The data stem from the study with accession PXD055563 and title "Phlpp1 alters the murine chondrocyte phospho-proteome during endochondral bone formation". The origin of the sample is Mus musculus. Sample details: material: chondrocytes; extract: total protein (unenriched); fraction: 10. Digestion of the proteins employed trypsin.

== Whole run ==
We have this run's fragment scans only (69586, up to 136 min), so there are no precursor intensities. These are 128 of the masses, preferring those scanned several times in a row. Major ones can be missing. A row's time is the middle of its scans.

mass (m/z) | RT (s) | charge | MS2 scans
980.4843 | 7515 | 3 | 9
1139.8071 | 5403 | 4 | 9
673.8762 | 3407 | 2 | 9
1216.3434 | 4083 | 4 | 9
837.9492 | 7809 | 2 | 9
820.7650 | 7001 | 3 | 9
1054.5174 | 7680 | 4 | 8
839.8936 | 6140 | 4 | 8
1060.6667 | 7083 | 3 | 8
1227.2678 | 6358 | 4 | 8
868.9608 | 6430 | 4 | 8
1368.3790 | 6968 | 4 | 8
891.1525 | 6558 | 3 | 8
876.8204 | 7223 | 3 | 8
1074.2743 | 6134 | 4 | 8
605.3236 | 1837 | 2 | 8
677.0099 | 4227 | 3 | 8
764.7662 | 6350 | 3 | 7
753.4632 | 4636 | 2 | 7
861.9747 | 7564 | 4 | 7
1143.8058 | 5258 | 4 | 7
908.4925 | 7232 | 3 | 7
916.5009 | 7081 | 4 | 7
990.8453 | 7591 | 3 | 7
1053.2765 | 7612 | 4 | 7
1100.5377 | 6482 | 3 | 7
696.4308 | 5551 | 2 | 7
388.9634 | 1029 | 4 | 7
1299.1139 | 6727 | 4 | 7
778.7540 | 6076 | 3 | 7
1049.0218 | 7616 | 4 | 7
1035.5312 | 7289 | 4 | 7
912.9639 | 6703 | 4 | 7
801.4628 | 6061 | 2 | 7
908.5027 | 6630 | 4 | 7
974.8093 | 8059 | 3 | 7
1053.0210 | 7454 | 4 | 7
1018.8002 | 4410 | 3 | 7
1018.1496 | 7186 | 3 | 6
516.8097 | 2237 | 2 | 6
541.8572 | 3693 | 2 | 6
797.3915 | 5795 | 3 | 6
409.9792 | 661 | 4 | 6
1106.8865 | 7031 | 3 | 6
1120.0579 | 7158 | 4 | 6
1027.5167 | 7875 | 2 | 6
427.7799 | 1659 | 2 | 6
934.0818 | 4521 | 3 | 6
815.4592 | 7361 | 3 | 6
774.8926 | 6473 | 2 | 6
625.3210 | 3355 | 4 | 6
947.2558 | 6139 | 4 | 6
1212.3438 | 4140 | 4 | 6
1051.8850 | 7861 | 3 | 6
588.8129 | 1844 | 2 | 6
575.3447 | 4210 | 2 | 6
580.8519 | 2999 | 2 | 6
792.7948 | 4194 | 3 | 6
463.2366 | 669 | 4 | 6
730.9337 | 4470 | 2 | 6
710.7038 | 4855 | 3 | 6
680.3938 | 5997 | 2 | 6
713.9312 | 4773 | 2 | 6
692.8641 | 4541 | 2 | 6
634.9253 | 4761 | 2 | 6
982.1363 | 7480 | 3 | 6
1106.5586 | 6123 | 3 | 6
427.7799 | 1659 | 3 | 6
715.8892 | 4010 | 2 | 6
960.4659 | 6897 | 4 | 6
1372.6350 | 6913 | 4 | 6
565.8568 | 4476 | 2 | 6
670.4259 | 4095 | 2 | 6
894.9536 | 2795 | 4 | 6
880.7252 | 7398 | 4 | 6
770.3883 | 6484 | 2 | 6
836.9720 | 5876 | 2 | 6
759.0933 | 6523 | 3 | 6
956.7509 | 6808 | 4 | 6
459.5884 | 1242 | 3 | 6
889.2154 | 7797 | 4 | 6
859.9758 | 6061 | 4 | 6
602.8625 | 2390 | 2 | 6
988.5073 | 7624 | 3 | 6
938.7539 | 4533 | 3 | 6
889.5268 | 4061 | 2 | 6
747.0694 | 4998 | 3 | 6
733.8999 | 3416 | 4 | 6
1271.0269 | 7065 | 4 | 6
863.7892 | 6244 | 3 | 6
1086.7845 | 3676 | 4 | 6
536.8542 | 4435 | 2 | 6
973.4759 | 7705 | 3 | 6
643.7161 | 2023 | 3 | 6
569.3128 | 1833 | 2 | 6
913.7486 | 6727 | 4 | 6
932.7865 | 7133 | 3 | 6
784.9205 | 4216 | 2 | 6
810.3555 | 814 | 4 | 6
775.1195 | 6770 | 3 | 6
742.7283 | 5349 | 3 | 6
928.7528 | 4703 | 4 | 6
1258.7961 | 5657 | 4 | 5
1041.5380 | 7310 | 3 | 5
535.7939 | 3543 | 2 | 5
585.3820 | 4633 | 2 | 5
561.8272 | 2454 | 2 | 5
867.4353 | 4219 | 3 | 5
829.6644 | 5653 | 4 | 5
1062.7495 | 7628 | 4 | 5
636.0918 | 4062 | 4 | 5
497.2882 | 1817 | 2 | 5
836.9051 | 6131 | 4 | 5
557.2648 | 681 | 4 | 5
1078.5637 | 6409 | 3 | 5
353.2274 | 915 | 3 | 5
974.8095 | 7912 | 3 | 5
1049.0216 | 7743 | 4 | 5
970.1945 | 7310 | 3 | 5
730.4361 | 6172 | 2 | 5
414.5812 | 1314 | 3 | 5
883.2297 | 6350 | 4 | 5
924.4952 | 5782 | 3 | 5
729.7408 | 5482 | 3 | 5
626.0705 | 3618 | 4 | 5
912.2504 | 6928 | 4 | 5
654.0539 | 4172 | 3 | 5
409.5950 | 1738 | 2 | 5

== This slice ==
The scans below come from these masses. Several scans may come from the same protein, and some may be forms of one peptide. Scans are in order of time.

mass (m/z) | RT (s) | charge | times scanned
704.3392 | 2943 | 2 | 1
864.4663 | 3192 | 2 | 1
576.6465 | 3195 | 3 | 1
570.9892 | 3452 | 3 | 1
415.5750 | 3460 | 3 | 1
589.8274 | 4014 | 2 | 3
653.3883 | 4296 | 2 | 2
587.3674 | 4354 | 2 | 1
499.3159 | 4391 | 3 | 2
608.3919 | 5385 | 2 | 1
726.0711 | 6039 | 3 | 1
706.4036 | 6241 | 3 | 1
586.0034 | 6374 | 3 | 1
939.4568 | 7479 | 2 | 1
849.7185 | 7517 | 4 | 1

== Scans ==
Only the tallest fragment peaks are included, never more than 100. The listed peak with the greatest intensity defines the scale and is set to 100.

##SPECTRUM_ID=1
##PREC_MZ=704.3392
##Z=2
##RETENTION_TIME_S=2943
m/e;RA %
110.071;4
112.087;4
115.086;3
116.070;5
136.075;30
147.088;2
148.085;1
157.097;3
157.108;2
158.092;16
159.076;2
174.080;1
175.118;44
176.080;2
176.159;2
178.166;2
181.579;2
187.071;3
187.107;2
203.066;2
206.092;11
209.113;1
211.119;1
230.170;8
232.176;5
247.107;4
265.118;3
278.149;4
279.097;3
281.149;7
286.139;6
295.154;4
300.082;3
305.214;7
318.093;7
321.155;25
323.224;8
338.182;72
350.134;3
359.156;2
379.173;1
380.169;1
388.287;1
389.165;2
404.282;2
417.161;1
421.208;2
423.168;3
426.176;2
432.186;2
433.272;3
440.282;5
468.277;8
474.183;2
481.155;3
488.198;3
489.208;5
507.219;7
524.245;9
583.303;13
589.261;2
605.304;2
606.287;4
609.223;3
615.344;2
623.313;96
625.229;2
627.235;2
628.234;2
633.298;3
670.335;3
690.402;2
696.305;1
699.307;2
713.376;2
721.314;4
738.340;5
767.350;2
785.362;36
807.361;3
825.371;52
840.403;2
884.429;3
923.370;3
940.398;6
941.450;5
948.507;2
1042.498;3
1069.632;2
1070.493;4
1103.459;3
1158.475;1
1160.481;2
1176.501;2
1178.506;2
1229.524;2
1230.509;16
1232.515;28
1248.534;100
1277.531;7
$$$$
Best match: [TMTpro]-YDSDVGEYR
Confidence: secure
Close rivals: -
Protein: H-2 class II histocompatibility antigen, A-D beta chain (H2-Ab1, P01921)
Peak annotations:
112.087 imm(R-NH3)
136.075 imm(Y)
157.097 int VG
157.108 y1-H2O
158.092 y1-NH3
159.076 int GE-CO
175.118 y1
187.071 int GE
203.066 int DS
286.139 int VGE
300.082 int DSD-H2O
305.214 cleaved tag
318.093 int DSD
321.155 y2-NH3
338.182 y2
350.134 int GEY
359.156 int SDVG
417.161 int DSDV
440.282 a1
468.277 b1
507.219 y4-NH3
524.245 y4
583.303 b2
605.304 y5-H2O
606.287 y5-NH3
623.313 y5
670.335 b3
721.314 y6-NH3
738.340 y6
767.350 b4-H2O
785.362 b4
807.361 y7-H2O
825.371 y7
884.429 b5
923.370 y8-NH3
940.398 y8
941.450 b6
1042.498 a7
1070.493 b7

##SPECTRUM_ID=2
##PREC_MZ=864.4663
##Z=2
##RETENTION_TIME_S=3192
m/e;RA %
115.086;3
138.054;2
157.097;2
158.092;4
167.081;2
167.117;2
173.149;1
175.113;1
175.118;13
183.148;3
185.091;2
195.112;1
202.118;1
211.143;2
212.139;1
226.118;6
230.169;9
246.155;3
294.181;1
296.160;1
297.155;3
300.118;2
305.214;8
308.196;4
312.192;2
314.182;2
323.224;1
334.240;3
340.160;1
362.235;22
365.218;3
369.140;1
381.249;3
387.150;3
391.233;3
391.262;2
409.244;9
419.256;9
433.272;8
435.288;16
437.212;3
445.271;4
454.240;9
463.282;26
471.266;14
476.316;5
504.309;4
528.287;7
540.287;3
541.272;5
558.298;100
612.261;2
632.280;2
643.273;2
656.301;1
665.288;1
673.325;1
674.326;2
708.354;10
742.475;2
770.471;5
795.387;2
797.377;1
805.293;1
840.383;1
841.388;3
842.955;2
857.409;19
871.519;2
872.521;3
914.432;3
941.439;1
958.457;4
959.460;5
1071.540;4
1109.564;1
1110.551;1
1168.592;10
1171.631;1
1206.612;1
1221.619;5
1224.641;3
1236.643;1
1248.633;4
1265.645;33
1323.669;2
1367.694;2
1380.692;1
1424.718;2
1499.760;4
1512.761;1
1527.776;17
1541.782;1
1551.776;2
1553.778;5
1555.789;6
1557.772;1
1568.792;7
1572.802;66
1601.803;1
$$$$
Best match: [TMTpro]-GTPPLTPSDSPQAR
Confidence: secure
Close rivals: -
Protein: Zinc finger CCHC domain-containing protein 8 (Zcchc8, Q9CYA6)
Peak annotations:
157.097 int PS-CO
158.092 y1-NH3
167.081 int PS-H2O
167.117 int PP-CO
175.118 y1
183.148 int PL-CO
185.091 int PS
195.112 int PP
211.143 int PL
226.118 int PQ
246.155 y2
294.181 int PLT-H2O
296.160 int TPP
297.155 int PQA
300.118 int PSD
305.214 cleaved tag
308.196 int PPL
312.192 int PLT
334.240 a1
362.235 b1
387.150 int PSDS
409.244 int TPPL
435.288 a2
445.271 b2-H2O
454.240 y4-NH3
463.282 b2
471.266 y4
540.287 y5-H2O
541.272 y5-NH3
558.298 y5
612.261 int PSDSPQ
656.301 y6-NH3
673.325 y6
742.475 a5
770.471 b5
840.383 y8-NH3
857.409 y8
871.519 b6
958.457 y9
1071.540 y10
1168.592 y11
1265.645 y12

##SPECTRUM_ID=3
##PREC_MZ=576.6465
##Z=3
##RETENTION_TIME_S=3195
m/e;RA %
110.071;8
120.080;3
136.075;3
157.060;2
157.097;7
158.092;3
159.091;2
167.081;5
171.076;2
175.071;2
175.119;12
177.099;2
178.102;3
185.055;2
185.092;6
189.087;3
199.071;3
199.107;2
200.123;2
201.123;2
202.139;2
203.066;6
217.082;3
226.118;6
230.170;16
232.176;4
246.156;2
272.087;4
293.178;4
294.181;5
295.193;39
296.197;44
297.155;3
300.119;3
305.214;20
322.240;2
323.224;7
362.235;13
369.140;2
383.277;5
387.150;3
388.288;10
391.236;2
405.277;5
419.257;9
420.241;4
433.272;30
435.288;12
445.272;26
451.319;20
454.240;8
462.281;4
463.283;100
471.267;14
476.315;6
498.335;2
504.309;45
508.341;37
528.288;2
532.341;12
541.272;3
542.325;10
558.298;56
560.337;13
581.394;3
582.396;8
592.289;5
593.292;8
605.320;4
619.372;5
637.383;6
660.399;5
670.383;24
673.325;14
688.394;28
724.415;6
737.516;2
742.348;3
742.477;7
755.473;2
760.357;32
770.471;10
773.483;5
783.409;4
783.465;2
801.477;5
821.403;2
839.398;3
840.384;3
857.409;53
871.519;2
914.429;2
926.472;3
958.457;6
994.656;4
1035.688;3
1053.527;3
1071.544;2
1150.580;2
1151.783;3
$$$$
Same neutral mass as scan 2, in a different charge state and at about the same time. Recurring here: scan 2's y1, y2, y4, y5, y6, y8, y9 and y10.
Best match: [TMTpro]-GTPPLTPSDSPQAR
Confidence: secure
Close rivals: -
Protein: Zinc finger CCHC domain-containing protein 8 (Zcchc8, Q9CYA6)
Peak annotations:
157.097 int PS-CO
158.092 y1-NH3
167.081 int PS-H2O
175.071 int SD-CO
175.119 y1
185.055 int SD-H2O
185.092 int PS
199.107 int TP
203.066 int SD
226.118 int PQ
246.156 y2
297.155 int PQA
300.119 int PSD
305.214 cleaved tag
362.235 b1
387.150 int PSDS
435.288 a2
445.272 b2-H2O
454.240 y4-NH3
463.283 b2
471.267 y4
532.341 a3
541.272 y5-NH3
542.325 b3-H2O
558.298 y5
560.337 b3
673.325 y6
742.348 y7-H2O
742.477 a5
760.357 y7
770.471 b5
839.398 y8-H2O
840.384 y8-NH3
857.409 y8
871.519 b6
958.457 y9
1053.527 y10-H2O
1071.544 y10
1150.580 y11-H2O

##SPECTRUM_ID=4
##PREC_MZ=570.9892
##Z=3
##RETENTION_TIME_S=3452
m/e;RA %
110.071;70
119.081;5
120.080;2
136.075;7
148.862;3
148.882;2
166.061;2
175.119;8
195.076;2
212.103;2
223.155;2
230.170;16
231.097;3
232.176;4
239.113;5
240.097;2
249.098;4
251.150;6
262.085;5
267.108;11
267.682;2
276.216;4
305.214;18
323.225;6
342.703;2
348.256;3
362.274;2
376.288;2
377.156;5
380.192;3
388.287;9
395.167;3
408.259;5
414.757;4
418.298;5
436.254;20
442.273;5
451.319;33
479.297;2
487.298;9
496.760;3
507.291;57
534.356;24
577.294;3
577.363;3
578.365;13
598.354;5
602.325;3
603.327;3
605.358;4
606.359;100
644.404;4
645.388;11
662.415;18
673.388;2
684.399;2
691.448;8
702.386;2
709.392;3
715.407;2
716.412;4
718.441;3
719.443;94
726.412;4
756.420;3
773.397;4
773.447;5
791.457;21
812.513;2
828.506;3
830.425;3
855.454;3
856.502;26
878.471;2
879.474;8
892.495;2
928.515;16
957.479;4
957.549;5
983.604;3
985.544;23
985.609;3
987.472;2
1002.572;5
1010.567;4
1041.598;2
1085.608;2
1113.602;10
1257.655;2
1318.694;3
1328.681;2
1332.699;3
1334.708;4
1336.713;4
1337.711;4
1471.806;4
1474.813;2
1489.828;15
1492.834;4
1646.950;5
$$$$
Best match: [TMTpro]-MAVLHEQM[Oxidation]K[TMTpro]
Confidence: secure
Close rivals: -
Protein: Nuclear autoantigenic sperm protein (Nasp, Q99MD9)
Peak annotations:
110.071 imm(H)
223.155 int LH-CO
239.113 int HE-CO
249.098 int HE-H2O
251.150 int LH
267.108 int HE
305.214 cleaved tag
377.156 int HEQ-H2O
380.192 int LHE
395.167 int HEQ
408.259 a1
436.254 b1
451.319 y1
479.297 a2
496.760 y5++
507.291 b2
534.356 y2-CH4SO
578.365 a3
598.354 y2
606.359 b3
662.415 y3-CH4SO
691.448 a4
709.392 y3-NH3
719.443 b4
726.412 y3
791.457 y4-CH4SO
828.506 a5
855.454 y4
856.502 b5
928.515 y5-CH4SO
957.549 a6
985.544 b6
1041.598 y6-CH4SO
1085.608 a7
1113.602 b7

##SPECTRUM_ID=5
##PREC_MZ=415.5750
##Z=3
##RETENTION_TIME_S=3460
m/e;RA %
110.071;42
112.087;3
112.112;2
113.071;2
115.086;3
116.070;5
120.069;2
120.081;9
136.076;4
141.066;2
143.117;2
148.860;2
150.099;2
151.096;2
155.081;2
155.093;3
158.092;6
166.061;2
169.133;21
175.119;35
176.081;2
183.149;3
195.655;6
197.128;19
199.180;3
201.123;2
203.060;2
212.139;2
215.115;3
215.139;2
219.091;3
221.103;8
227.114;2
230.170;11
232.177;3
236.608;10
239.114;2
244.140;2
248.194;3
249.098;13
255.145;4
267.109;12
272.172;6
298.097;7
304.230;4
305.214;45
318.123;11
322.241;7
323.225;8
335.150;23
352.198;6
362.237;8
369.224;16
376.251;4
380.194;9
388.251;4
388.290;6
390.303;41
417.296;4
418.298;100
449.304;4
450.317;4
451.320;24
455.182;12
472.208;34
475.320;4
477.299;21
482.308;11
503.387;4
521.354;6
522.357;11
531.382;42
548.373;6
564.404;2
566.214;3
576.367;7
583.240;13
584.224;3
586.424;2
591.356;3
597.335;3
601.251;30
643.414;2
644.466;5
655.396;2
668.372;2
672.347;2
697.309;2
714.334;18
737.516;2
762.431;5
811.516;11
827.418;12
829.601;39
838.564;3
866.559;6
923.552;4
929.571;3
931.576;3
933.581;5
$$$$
Best match: [TMTpro]-ILLEHC[Carbamidomethyl]R
Confidence: probable
Close rivals: [TMTpro]-LLLEHC[Carbamidomethyl]R, outside chance
Protein: Dedicator of cytokinesis protein 1 (Dock1, Q8BUR4) (or a close relative)
Peak annotations (first sequence):
110.071 imm(H)
112.087 imm(R-NH3)
158.092 y1-NH3
175.119 y1
236.608 y3++
239.114 int EH-CO
249.098 int EH-H2O
267.109 int EH
298.097 int HC[Carbamidomethyl]
305.214 cleaved tag
318.123 y2-NH3
335.150 y2
380.194 int LEH
390.303 a1
418.298 b1
455.182 y3-NH3
472.208 y3
503.387 a2
531.382 b2
583.240 y4-H2O
584.224 y4-NH3
601.251 y4
644.466 b3
697.309 y5-NH3
714.334 y5
827.418 y6

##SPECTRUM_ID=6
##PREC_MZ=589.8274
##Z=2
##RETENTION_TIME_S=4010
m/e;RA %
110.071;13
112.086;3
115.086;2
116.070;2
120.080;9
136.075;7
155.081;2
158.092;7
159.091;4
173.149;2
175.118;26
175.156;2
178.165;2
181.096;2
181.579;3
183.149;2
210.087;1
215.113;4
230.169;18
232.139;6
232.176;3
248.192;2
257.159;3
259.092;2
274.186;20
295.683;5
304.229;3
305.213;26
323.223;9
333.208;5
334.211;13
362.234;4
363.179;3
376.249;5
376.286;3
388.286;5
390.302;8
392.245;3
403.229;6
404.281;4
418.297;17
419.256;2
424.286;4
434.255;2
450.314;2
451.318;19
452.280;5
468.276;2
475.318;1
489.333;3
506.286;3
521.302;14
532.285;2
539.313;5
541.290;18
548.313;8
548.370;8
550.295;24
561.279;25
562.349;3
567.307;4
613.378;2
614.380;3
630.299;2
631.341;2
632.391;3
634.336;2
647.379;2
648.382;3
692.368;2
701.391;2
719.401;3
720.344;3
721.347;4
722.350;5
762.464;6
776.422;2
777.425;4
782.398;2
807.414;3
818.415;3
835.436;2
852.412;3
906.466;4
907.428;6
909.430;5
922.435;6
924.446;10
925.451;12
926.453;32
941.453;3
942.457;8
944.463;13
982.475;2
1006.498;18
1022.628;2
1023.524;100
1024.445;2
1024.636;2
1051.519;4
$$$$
Best match: [TMTpro]-GWVEEVR
Confidence: probable
Close rivals: -
Protein: Nucleolar protein 10 (Nol10, Q5RJG1)
Peak annotations:
112.086 imm(R-NH3)
158.092 y1-NH3
159.091 imm(W)
175.118 y1
257.159 y2-NH3
274.186 y2
305.213 cleaved tag
362.234 b1
403.229 y3
548.313 b2
631.341 y5
647.379 b3
776.422 b4

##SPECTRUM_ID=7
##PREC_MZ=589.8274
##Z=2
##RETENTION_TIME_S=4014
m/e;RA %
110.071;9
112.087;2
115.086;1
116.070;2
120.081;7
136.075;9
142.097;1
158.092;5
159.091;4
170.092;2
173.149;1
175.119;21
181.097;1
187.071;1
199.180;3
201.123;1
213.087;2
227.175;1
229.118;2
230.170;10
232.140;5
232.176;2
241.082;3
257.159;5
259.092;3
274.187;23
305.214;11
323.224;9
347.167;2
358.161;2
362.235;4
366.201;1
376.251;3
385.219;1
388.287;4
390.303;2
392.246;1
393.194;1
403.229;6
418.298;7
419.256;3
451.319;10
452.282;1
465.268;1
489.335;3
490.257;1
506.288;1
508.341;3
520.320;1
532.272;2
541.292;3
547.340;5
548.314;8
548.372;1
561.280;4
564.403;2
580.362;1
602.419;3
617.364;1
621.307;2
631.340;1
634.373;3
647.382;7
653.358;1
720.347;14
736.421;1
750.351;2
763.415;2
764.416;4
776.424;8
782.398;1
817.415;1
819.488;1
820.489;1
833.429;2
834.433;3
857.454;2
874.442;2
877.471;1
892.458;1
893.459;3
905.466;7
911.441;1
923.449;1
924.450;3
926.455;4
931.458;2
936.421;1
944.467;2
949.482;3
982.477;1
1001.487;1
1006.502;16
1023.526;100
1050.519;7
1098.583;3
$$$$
The same precursor as scan 6 and at about the same time. The peaks in common include scan 6's b1, b2, b3, b4, y1, y2, y3 and y5.
Best match: [TMTpro]-GWVEEVR
Confidence: secure
Close rivals: -
Protein: Nucleolar protein 10 (Nol10, Q5RJG1)
Peak annotations:
112.087 imm(R-NH3)
158.092 y1-NH3
159.091 imm(W)
175.119 y1
257.159 y2-NH3
274.187 y2
305.214 cleaved tag
358.161 int VEE
362.235 b1
385.219 y3-H2O
403.229 y3
520.320 a2
532.272 y4
548.314 b2
631.340 y5
647.382 b3
776.424 b4
817.415 y6
877.471 a5
905.466 b5

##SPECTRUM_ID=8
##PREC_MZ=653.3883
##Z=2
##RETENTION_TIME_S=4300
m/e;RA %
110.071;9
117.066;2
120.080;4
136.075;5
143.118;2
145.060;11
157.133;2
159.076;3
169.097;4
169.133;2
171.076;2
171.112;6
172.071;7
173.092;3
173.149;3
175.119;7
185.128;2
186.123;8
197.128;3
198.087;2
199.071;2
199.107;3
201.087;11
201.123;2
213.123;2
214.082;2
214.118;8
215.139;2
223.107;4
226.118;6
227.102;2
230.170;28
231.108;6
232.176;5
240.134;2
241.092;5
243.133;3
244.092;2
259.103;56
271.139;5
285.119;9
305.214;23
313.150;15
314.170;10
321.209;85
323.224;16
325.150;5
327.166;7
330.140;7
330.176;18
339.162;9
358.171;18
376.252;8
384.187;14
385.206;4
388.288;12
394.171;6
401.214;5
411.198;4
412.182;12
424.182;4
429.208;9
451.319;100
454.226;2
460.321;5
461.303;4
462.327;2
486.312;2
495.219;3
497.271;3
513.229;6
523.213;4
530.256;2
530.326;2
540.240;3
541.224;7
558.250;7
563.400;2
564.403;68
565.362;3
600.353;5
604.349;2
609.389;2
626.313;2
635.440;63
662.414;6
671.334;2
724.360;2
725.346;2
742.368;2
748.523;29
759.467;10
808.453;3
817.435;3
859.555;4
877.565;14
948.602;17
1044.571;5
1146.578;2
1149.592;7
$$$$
Best match: SGNVAELALK[TMTpro]
Confidence: secure
Close rivals: -
Protein: Nuclear autoantigenic sperm protein (Nasp, Q99MD9)
Peak annotations:
117.066 a2
143.118 int VA-CO
145.060 b2
157.133 int LA-CO
171.112 int VA
172.071 int GN
173.092 int AE-CO
185.128 int LA
186.123 int NV-CO
201.087 int AE
214.118 int NV
215.139 int EL-CO
231.108 a3
241.092 b3-H2O
243.133 int EL
259.103 b3
271.139 int GNV
305.214 cleaved tag
314.170 int AEL
330.176 a4
358.171 b4
385.206 int AELA
401.214 a5
411.198 b5-H2O
412.182 b5-NH3
429.208 b5
451.319 y1
530.256 a6
540.240 b6-H2O
541.224 b6-NH3
558.250 b6
564.403 y2
635.440 y3
671.334 b7
724.360 b8-H2O
725.346 b8-NH3
742.368 b8
748.523 y4
859.555 y5-H2O
877.565 y5
948.602 y6

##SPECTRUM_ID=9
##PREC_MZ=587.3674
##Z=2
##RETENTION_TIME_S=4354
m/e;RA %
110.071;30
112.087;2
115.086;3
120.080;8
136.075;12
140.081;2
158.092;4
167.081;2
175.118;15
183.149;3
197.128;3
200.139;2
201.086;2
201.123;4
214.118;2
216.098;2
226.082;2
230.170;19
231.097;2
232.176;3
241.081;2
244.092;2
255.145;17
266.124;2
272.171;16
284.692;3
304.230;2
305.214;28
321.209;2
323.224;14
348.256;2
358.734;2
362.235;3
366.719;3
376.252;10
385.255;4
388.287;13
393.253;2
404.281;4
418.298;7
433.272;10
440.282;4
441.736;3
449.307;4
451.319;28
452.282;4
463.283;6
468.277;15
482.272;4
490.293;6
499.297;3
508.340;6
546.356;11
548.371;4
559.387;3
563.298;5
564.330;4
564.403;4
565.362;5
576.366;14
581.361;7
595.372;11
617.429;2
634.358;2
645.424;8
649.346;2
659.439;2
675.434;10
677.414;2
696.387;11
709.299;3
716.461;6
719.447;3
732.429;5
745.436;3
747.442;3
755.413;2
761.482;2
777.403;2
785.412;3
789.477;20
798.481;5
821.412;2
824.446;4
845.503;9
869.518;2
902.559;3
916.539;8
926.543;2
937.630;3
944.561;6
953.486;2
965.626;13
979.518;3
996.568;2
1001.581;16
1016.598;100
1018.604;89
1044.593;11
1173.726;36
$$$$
Best match: [TMTpro]-ASLVNIPR
Confidence: secure
Close rivals: -
Protein: Secreted frizzled-related protein 3 (Frzb, P97401)
Peak annotations:
112.087 imm(R-NH3)
158.092 y1-NH3
175.118 y1
255.145 y2-NH3
272.171 y2
305.214 cleaved tag
348.256 a1
376.252 b1
385.255 y3
463.283 b2
482.272 y4-NH3
499.297 y4
548.371 a3
576.366 b3
675.434 b4
761.482 a5
789.477 b5
798.481 y7
902.559 b6
1173.726 prec
Probably mixed in: [TMTpro]-QLVAEAIHSGK[TMTpro] [z=3] - y1 451.319, y2 508.340, b2 546.356, y3 595.372, b3 645.424, b4 716.461, y4 732.429, b5 845.503, b6 916.539

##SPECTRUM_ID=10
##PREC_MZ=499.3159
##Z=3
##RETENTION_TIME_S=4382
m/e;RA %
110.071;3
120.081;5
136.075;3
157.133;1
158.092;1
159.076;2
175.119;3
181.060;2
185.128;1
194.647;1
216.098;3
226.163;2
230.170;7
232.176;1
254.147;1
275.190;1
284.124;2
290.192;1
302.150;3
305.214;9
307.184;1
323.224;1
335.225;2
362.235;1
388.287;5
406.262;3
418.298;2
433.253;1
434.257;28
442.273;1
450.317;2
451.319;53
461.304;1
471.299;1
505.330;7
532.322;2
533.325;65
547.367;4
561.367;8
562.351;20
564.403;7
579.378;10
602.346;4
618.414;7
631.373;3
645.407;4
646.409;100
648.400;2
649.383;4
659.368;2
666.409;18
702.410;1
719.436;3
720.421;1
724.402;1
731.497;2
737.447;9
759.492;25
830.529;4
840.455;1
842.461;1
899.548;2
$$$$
Best match: [TMTpro]-EVLLASQK[TMTpro]
Confidence: secure
Close rivals: -
Protein: Small ribosomal subunit protein bS16m (Mrps16, Q9CPX7)
Peak annotations:
157.133 int LA-CO
159.076 int AS
185.128 int LA
216.098 int SQ
226.163 y1++
290.192 y2++
305.214 cleaved tag
406.262 a1
434.257 b1
451.319 y1
505.330 a2
533.325 b2
561.367 y2-H2O
562.351 y2-NH3
579.378 y2
618.414 a3
646.409 b3
648.400 y3-H2O
649.383 y3-NH3
666.409 y3
719.436 y4-H2O
720.421 y4-NH3
731.497 a4
737.447 y4
759.492 b4
830.529 b5
899.548 b6-H2O

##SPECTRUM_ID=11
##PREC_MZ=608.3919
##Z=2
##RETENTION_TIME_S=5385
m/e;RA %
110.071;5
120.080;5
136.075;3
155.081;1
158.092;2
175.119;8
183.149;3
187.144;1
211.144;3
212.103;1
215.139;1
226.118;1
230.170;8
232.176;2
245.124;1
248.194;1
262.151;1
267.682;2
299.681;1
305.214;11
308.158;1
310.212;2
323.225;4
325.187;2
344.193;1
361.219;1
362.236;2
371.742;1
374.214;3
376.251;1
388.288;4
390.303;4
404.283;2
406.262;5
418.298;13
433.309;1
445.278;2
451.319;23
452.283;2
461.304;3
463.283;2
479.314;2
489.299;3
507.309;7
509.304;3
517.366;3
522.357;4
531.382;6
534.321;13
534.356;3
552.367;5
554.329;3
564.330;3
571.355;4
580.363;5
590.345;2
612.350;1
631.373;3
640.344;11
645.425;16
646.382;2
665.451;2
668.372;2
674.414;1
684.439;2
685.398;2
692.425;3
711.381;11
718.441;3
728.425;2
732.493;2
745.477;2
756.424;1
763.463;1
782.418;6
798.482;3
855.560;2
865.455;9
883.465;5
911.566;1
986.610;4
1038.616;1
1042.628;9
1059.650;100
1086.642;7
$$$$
Best match: [TMTpro]-LLNPLVSR
Confidence: secure
Close rivals: -
Protein: Nucleolar protein 10 (Nol10, Q5RJG1)
Peak annotations:
158.092 y1-NH3
175.119 y1
245.124 y2-NH3
262.151 y2
305.214 cleaved tag
344.193 y3-NH3
361.219 y3
390.303 a1
418.298 b1
531.382 b2
554.329 y5-NH3
571.355 y5
645.425 b3
668.372 y6-NH3
685.398 y6
798.482 y7
855.560 b5

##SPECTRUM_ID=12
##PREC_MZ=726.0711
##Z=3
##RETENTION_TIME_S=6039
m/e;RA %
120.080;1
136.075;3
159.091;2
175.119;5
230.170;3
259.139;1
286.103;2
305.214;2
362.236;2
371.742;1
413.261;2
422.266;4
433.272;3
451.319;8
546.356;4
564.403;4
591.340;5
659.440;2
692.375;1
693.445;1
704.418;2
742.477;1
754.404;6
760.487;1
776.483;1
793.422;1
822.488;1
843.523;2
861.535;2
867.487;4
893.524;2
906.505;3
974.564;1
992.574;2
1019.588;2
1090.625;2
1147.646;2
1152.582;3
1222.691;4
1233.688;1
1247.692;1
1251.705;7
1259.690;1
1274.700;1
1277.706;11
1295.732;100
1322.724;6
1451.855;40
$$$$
Best match: [TMTpro]-ASQYLSESIAEEIK[TMTpro]
Confidence: secure
Close rivals: -
Protein: Ankyrin repeat domain-containing protein SOWAHC (Sowahc, Q8C0J6)
Peak annotations:
136.075 imm(Y)
305.214 cleaved tag
451.319 y1
564.403 y2
591.340 b3
693.445 y3
754.404 b4
822.488 y4
867.487 b5
893.524 y5
1152.582 b8-H2O
1222.691 y8
Probably mixed in: [TMTpro]-GAILTTMLATR [z=2] - y1 175.119, b2 433.272, b3 546.356, b4 659.440, y6 692.375, b5 760.487, y7 793.422, b6 861.535, y8 906.505, b7 992.574, y9 1019.588, y10 1090.625

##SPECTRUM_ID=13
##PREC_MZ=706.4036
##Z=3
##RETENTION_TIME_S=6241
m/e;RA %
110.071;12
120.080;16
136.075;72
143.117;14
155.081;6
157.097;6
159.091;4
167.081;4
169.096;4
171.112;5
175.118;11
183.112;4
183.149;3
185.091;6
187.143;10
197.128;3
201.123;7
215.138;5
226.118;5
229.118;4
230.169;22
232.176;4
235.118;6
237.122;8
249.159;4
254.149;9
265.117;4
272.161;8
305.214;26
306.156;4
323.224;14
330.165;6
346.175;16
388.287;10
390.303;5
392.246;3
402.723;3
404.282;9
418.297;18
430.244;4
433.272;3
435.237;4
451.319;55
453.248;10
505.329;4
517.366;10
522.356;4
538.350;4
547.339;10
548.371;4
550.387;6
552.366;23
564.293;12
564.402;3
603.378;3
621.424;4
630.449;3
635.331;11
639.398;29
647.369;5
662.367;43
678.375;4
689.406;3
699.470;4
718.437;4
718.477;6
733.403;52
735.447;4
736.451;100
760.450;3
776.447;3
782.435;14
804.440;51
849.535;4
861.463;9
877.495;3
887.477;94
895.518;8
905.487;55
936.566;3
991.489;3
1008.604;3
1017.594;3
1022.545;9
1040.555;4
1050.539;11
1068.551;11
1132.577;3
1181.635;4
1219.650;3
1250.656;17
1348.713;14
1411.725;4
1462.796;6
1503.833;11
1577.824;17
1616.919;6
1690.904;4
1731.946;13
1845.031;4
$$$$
Best match: [TMTpro]-LEDAATYLSLPSTK[TMTpro]
Confidence: secure
Close rivals: -
Protein: Dedicator of cytokinesis protein 1 (Dock1, Q8BUR4)
Peak annotations:
136.075 imm(Y)
157.097 int PS-CO
167.081 int PS-H2O
183.112 int LS-H2O
185.091 int PS
201.123 int LS
237.122 int TY-CO
265.117 int TY
305.214 cleaved tag
390.303 a1
418.297 b1
451.319 y1
547.339 b2
552.366 y2
639.398 y3
662.367 b3
718.437 y4-H2O
733.403 b4
736.451 y4
776.447 a5
804.440 b5
849.535 y5
877.495 a6
887.477 b6-H2O
905.487 b6
936.566 y6
1040.555 a7
1050.539 b7-H2O
1068.551 b7
1181.635 b8
1250.656 b9-H2O

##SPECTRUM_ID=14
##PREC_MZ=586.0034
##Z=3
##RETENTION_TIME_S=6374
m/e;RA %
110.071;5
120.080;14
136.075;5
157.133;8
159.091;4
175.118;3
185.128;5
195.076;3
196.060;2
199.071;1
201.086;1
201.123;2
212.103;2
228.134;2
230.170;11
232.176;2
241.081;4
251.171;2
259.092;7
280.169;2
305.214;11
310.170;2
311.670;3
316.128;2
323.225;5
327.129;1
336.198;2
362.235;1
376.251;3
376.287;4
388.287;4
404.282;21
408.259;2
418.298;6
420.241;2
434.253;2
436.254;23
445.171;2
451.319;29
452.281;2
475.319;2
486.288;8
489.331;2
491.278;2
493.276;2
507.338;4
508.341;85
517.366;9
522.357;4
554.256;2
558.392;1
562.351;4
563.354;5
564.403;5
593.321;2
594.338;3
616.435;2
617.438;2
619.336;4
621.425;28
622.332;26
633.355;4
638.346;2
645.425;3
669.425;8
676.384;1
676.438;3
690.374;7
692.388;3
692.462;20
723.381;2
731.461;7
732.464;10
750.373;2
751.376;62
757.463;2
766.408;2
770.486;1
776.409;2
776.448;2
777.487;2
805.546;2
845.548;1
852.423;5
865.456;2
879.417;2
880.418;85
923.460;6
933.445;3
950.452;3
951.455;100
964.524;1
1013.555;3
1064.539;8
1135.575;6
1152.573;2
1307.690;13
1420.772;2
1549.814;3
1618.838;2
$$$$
Best match: [TMTpro]-MWEEAIALGK[TMTpro]
Confidence: secure
Close rivals: -
Protein: Dedicator of cytokinesis protein 1 (Dock1, Q8BUR4)
Peak annotations:
157.133 int AI-CO
159.091 imm(W)
185.128 int AI
201.086 int EA
241.081 int EE-H2O
259.092 int EE
305.214 cleaved tag
316.128 int WE
408.259 a1
436.254 b1
445.171 int WEE
451.319 y1
508.341 y2
594.338 a2
621.425 y3
622.332 b2
692.462 y4
723.381 a3
751.376 b3
805.546 y5
852.423 a4
880.418 b4
923.460 a5
933.445 b5-H2O
951.455 b5
1064.539 b6
1135.575 b7

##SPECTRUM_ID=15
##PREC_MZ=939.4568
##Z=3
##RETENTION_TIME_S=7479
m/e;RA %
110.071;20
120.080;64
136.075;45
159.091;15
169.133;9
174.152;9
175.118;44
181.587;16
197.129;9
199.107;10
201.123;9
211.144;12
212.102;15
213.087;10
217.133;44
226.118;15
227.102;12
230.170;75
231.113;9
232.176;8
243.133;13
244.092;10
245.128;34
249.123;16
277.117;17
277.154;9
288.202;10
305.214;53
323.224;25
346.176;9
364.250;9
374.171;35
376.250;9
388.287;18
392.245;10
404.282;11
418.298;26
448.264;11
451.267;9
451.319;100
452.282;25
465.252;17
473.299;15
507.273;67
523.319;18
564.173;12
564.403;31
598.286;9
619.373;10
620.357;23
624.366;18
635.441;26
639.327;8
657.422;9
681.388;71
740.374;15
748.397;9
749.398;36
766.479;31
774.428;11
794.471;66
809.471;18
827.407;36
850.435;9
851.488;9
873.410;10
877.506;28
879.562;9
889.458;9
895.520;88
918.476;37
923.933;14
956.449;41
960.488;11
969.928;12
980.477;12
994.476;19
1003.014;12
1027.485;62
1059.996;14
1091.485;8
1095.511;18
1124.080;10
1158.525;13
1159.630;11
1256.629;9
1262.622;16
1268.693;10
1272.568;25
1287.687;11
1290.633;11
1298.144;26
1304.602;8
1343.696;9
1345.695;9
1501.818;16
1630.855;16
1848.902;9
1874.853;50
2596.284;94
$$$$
Best match: [TMTpro]-FATGITPFEFENMAESTGMYLR
Confidence: secure
Close rivals: -
Protein: Zinc finger CCHC domain-containing protein 8 (Zcchc8, Q9CYA6)
Peak annotations:
120.080 imm(F)
136.075 imm(Y)
175.118 y1
288.202 y2
305.214 cleaved tag
346.176 int TPF
374.171 int PFE
451.267 y3
452.282 b1
523.319 b2
624.366 b3
639.327 y5
681.388 b4
740.374 y6
766.479 a5
794.471 b5
827.407 y7
877.506 b6-H2O
895.520 b6
956.449 y8
1027.485 y9
1158.525 y10
1272.568 y11

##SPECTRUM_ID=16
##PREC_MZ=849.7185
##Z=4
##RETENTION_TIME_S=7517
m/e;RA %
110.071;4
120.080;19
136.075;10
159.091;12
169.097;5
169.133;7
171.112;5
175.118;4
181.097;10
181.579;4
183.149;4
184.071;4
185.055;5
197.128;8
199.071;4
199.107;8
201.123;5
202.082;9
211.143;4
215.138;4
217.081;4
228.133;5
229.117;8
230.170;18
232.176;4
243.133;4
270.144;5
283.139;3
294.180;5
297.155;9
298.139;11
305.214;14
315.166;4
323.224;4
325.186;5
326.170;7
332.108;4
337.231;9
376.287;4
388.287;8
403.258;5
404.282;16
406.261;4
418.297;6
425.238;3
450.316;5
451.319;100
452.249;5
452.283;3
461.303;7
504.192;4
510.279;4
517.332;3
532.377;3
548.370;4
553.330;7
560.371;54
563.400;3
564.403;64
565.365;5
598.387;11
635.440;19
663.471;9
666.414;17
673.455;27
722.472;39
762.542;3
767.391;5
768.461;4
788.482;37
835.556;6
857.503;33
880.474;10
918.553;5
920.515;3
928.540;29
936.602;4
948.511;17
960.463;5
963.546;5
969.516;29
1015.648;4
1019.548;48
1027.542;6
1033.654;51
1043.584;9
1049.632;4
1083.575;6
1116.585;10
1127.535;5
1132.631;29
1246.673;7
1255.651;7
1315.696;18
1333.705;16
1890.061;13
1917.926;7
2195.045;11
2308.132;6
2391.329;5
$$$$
Best match: [TMTpro]-VGVLDC[Carbamidomethyl]ALNSVTADSEINSLPTISALK[TMTpro]
Confidence: secure
Close rivals: -
Protein: Nucleolar protein 10 (Nol10, Q5RJG1)
Peak annotations:
171.112 int PT-CO
181.097 int PT-H2O
183.149 int LP-CO
184.071 int NS-H2O
197.128 int TI-H2O
199.071 int SE-H2O
199.107 int PT
201.123 int VT
202.082 int NS
211.143 int LP
215.138 int TI
217.081 int SE
228.133 int LN
229.117 int LD
243.133 int EI
297.155 int LNS-H2O
305.214 cleaved tag
315.166 int LNS
332.108 int DSE
376.287 a1
404.282 b1
451.319 y1
461.303 b2
517.332 y7++
532.377 a3
560.371 b3
564.403 y2
565.365 y8-NH3++
635.440 y3
673.455 b4
722.472 y4
788.482 b5
835.556 y5
920.515 a6
936.602 y6
948.511 b6
1015.648 y7-H2O
1019.548 b7
1033.654 y7
1132.631 b8
1246.673 b9
1315.696 b10-H2O
1333.705 b10

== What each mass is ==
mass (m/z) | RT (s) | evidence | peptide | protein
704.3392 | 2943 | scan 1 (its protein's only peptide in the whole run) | [TMTpro]-YDSDVGEYR | H2-Ab1 (rests on one peptide)
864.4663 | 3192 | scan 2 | [TMTpro]-GTPPLTPSDSPQAR | Zcchc8
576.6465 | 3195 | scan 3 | [TMTpro]-GTPPLTPSDSPQAR | Zcchc8
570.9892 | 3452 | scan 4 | [TMTpro]-MAVLHEQM[Oxidation]K[TMTpro] | Nasp
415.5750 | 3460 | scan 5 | [TMTpro]-ILLEHC[Carbamidomethyl]R | Dock1 (or a close relative)
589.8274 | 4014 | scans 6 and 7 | [TMTpro]-GWVEEVR | Nol10
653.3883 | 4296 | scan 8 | SGNVAELALK[TMTpro] | Nasp
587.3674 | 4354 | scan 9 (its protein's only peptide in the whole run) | [TMTpro]-ASLVNIPR | Frzb (rests on one peptide)
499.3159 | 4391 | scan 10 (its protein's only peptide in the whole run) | [TMTpro]-EVLLASQK[TMTpro] | Mrps16 (rests on one peptide)
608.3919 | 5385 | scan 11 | [TMTpro]-LLNPLVSR | Nol10
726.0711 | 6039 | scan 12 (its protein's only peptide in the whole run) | [TMTpro]-ASQYLSESIAEEIK[TMTpro] | Sowahc (rests on one peptide)
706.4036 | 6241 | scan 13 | [TMTpro]-LEDAATYLSLPSTK[TMTpro] | Dock1
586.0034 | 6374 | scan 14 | [TMTpro]-MWEEAIALGK[TMTpro] | Dock1
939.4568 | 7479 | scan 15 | [TMTpro]-FATGITPFEFENMAESTGMYLR | Zcchc8
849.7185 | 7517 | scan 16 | [TMTpro]-VGVLDC[Carbamidomethyl]ALNSVTADSEINSLPTISALK[TMTpro] | Nol10

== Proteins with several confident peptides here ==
- Scans 2, 3 and 15: 2 peptides of Zinc finger CCHC domain-containing protein 8 (Zcchc8, Q9CYA6). These scans cover residues 494-507 and 668-689 of its 709 residues.
- Scans 4 and 8: 2 peptides of Nuclear autoantigenic sperm protein (Nasp, Q99MD9). These scans cover residues 604-612 and 648-657 of its 773 residues.
- Scans 5, 13 and 14: 3 peptides of Dedicator of cytokinesis protein 1 (Dock1, Q8BUR4). These scans cover residues 561-574, 1152-1158 and 1289-1298 of its 1865 residues. 1 of the peptides could also come from a close relative.
- Scans 6, 7, 11 and 16: 3 peptides of Nucleolar protein 10 (Nol10, Q5RJG1). These scans cover residues 211-237, 505-512 and 555-561 of its 687 residues.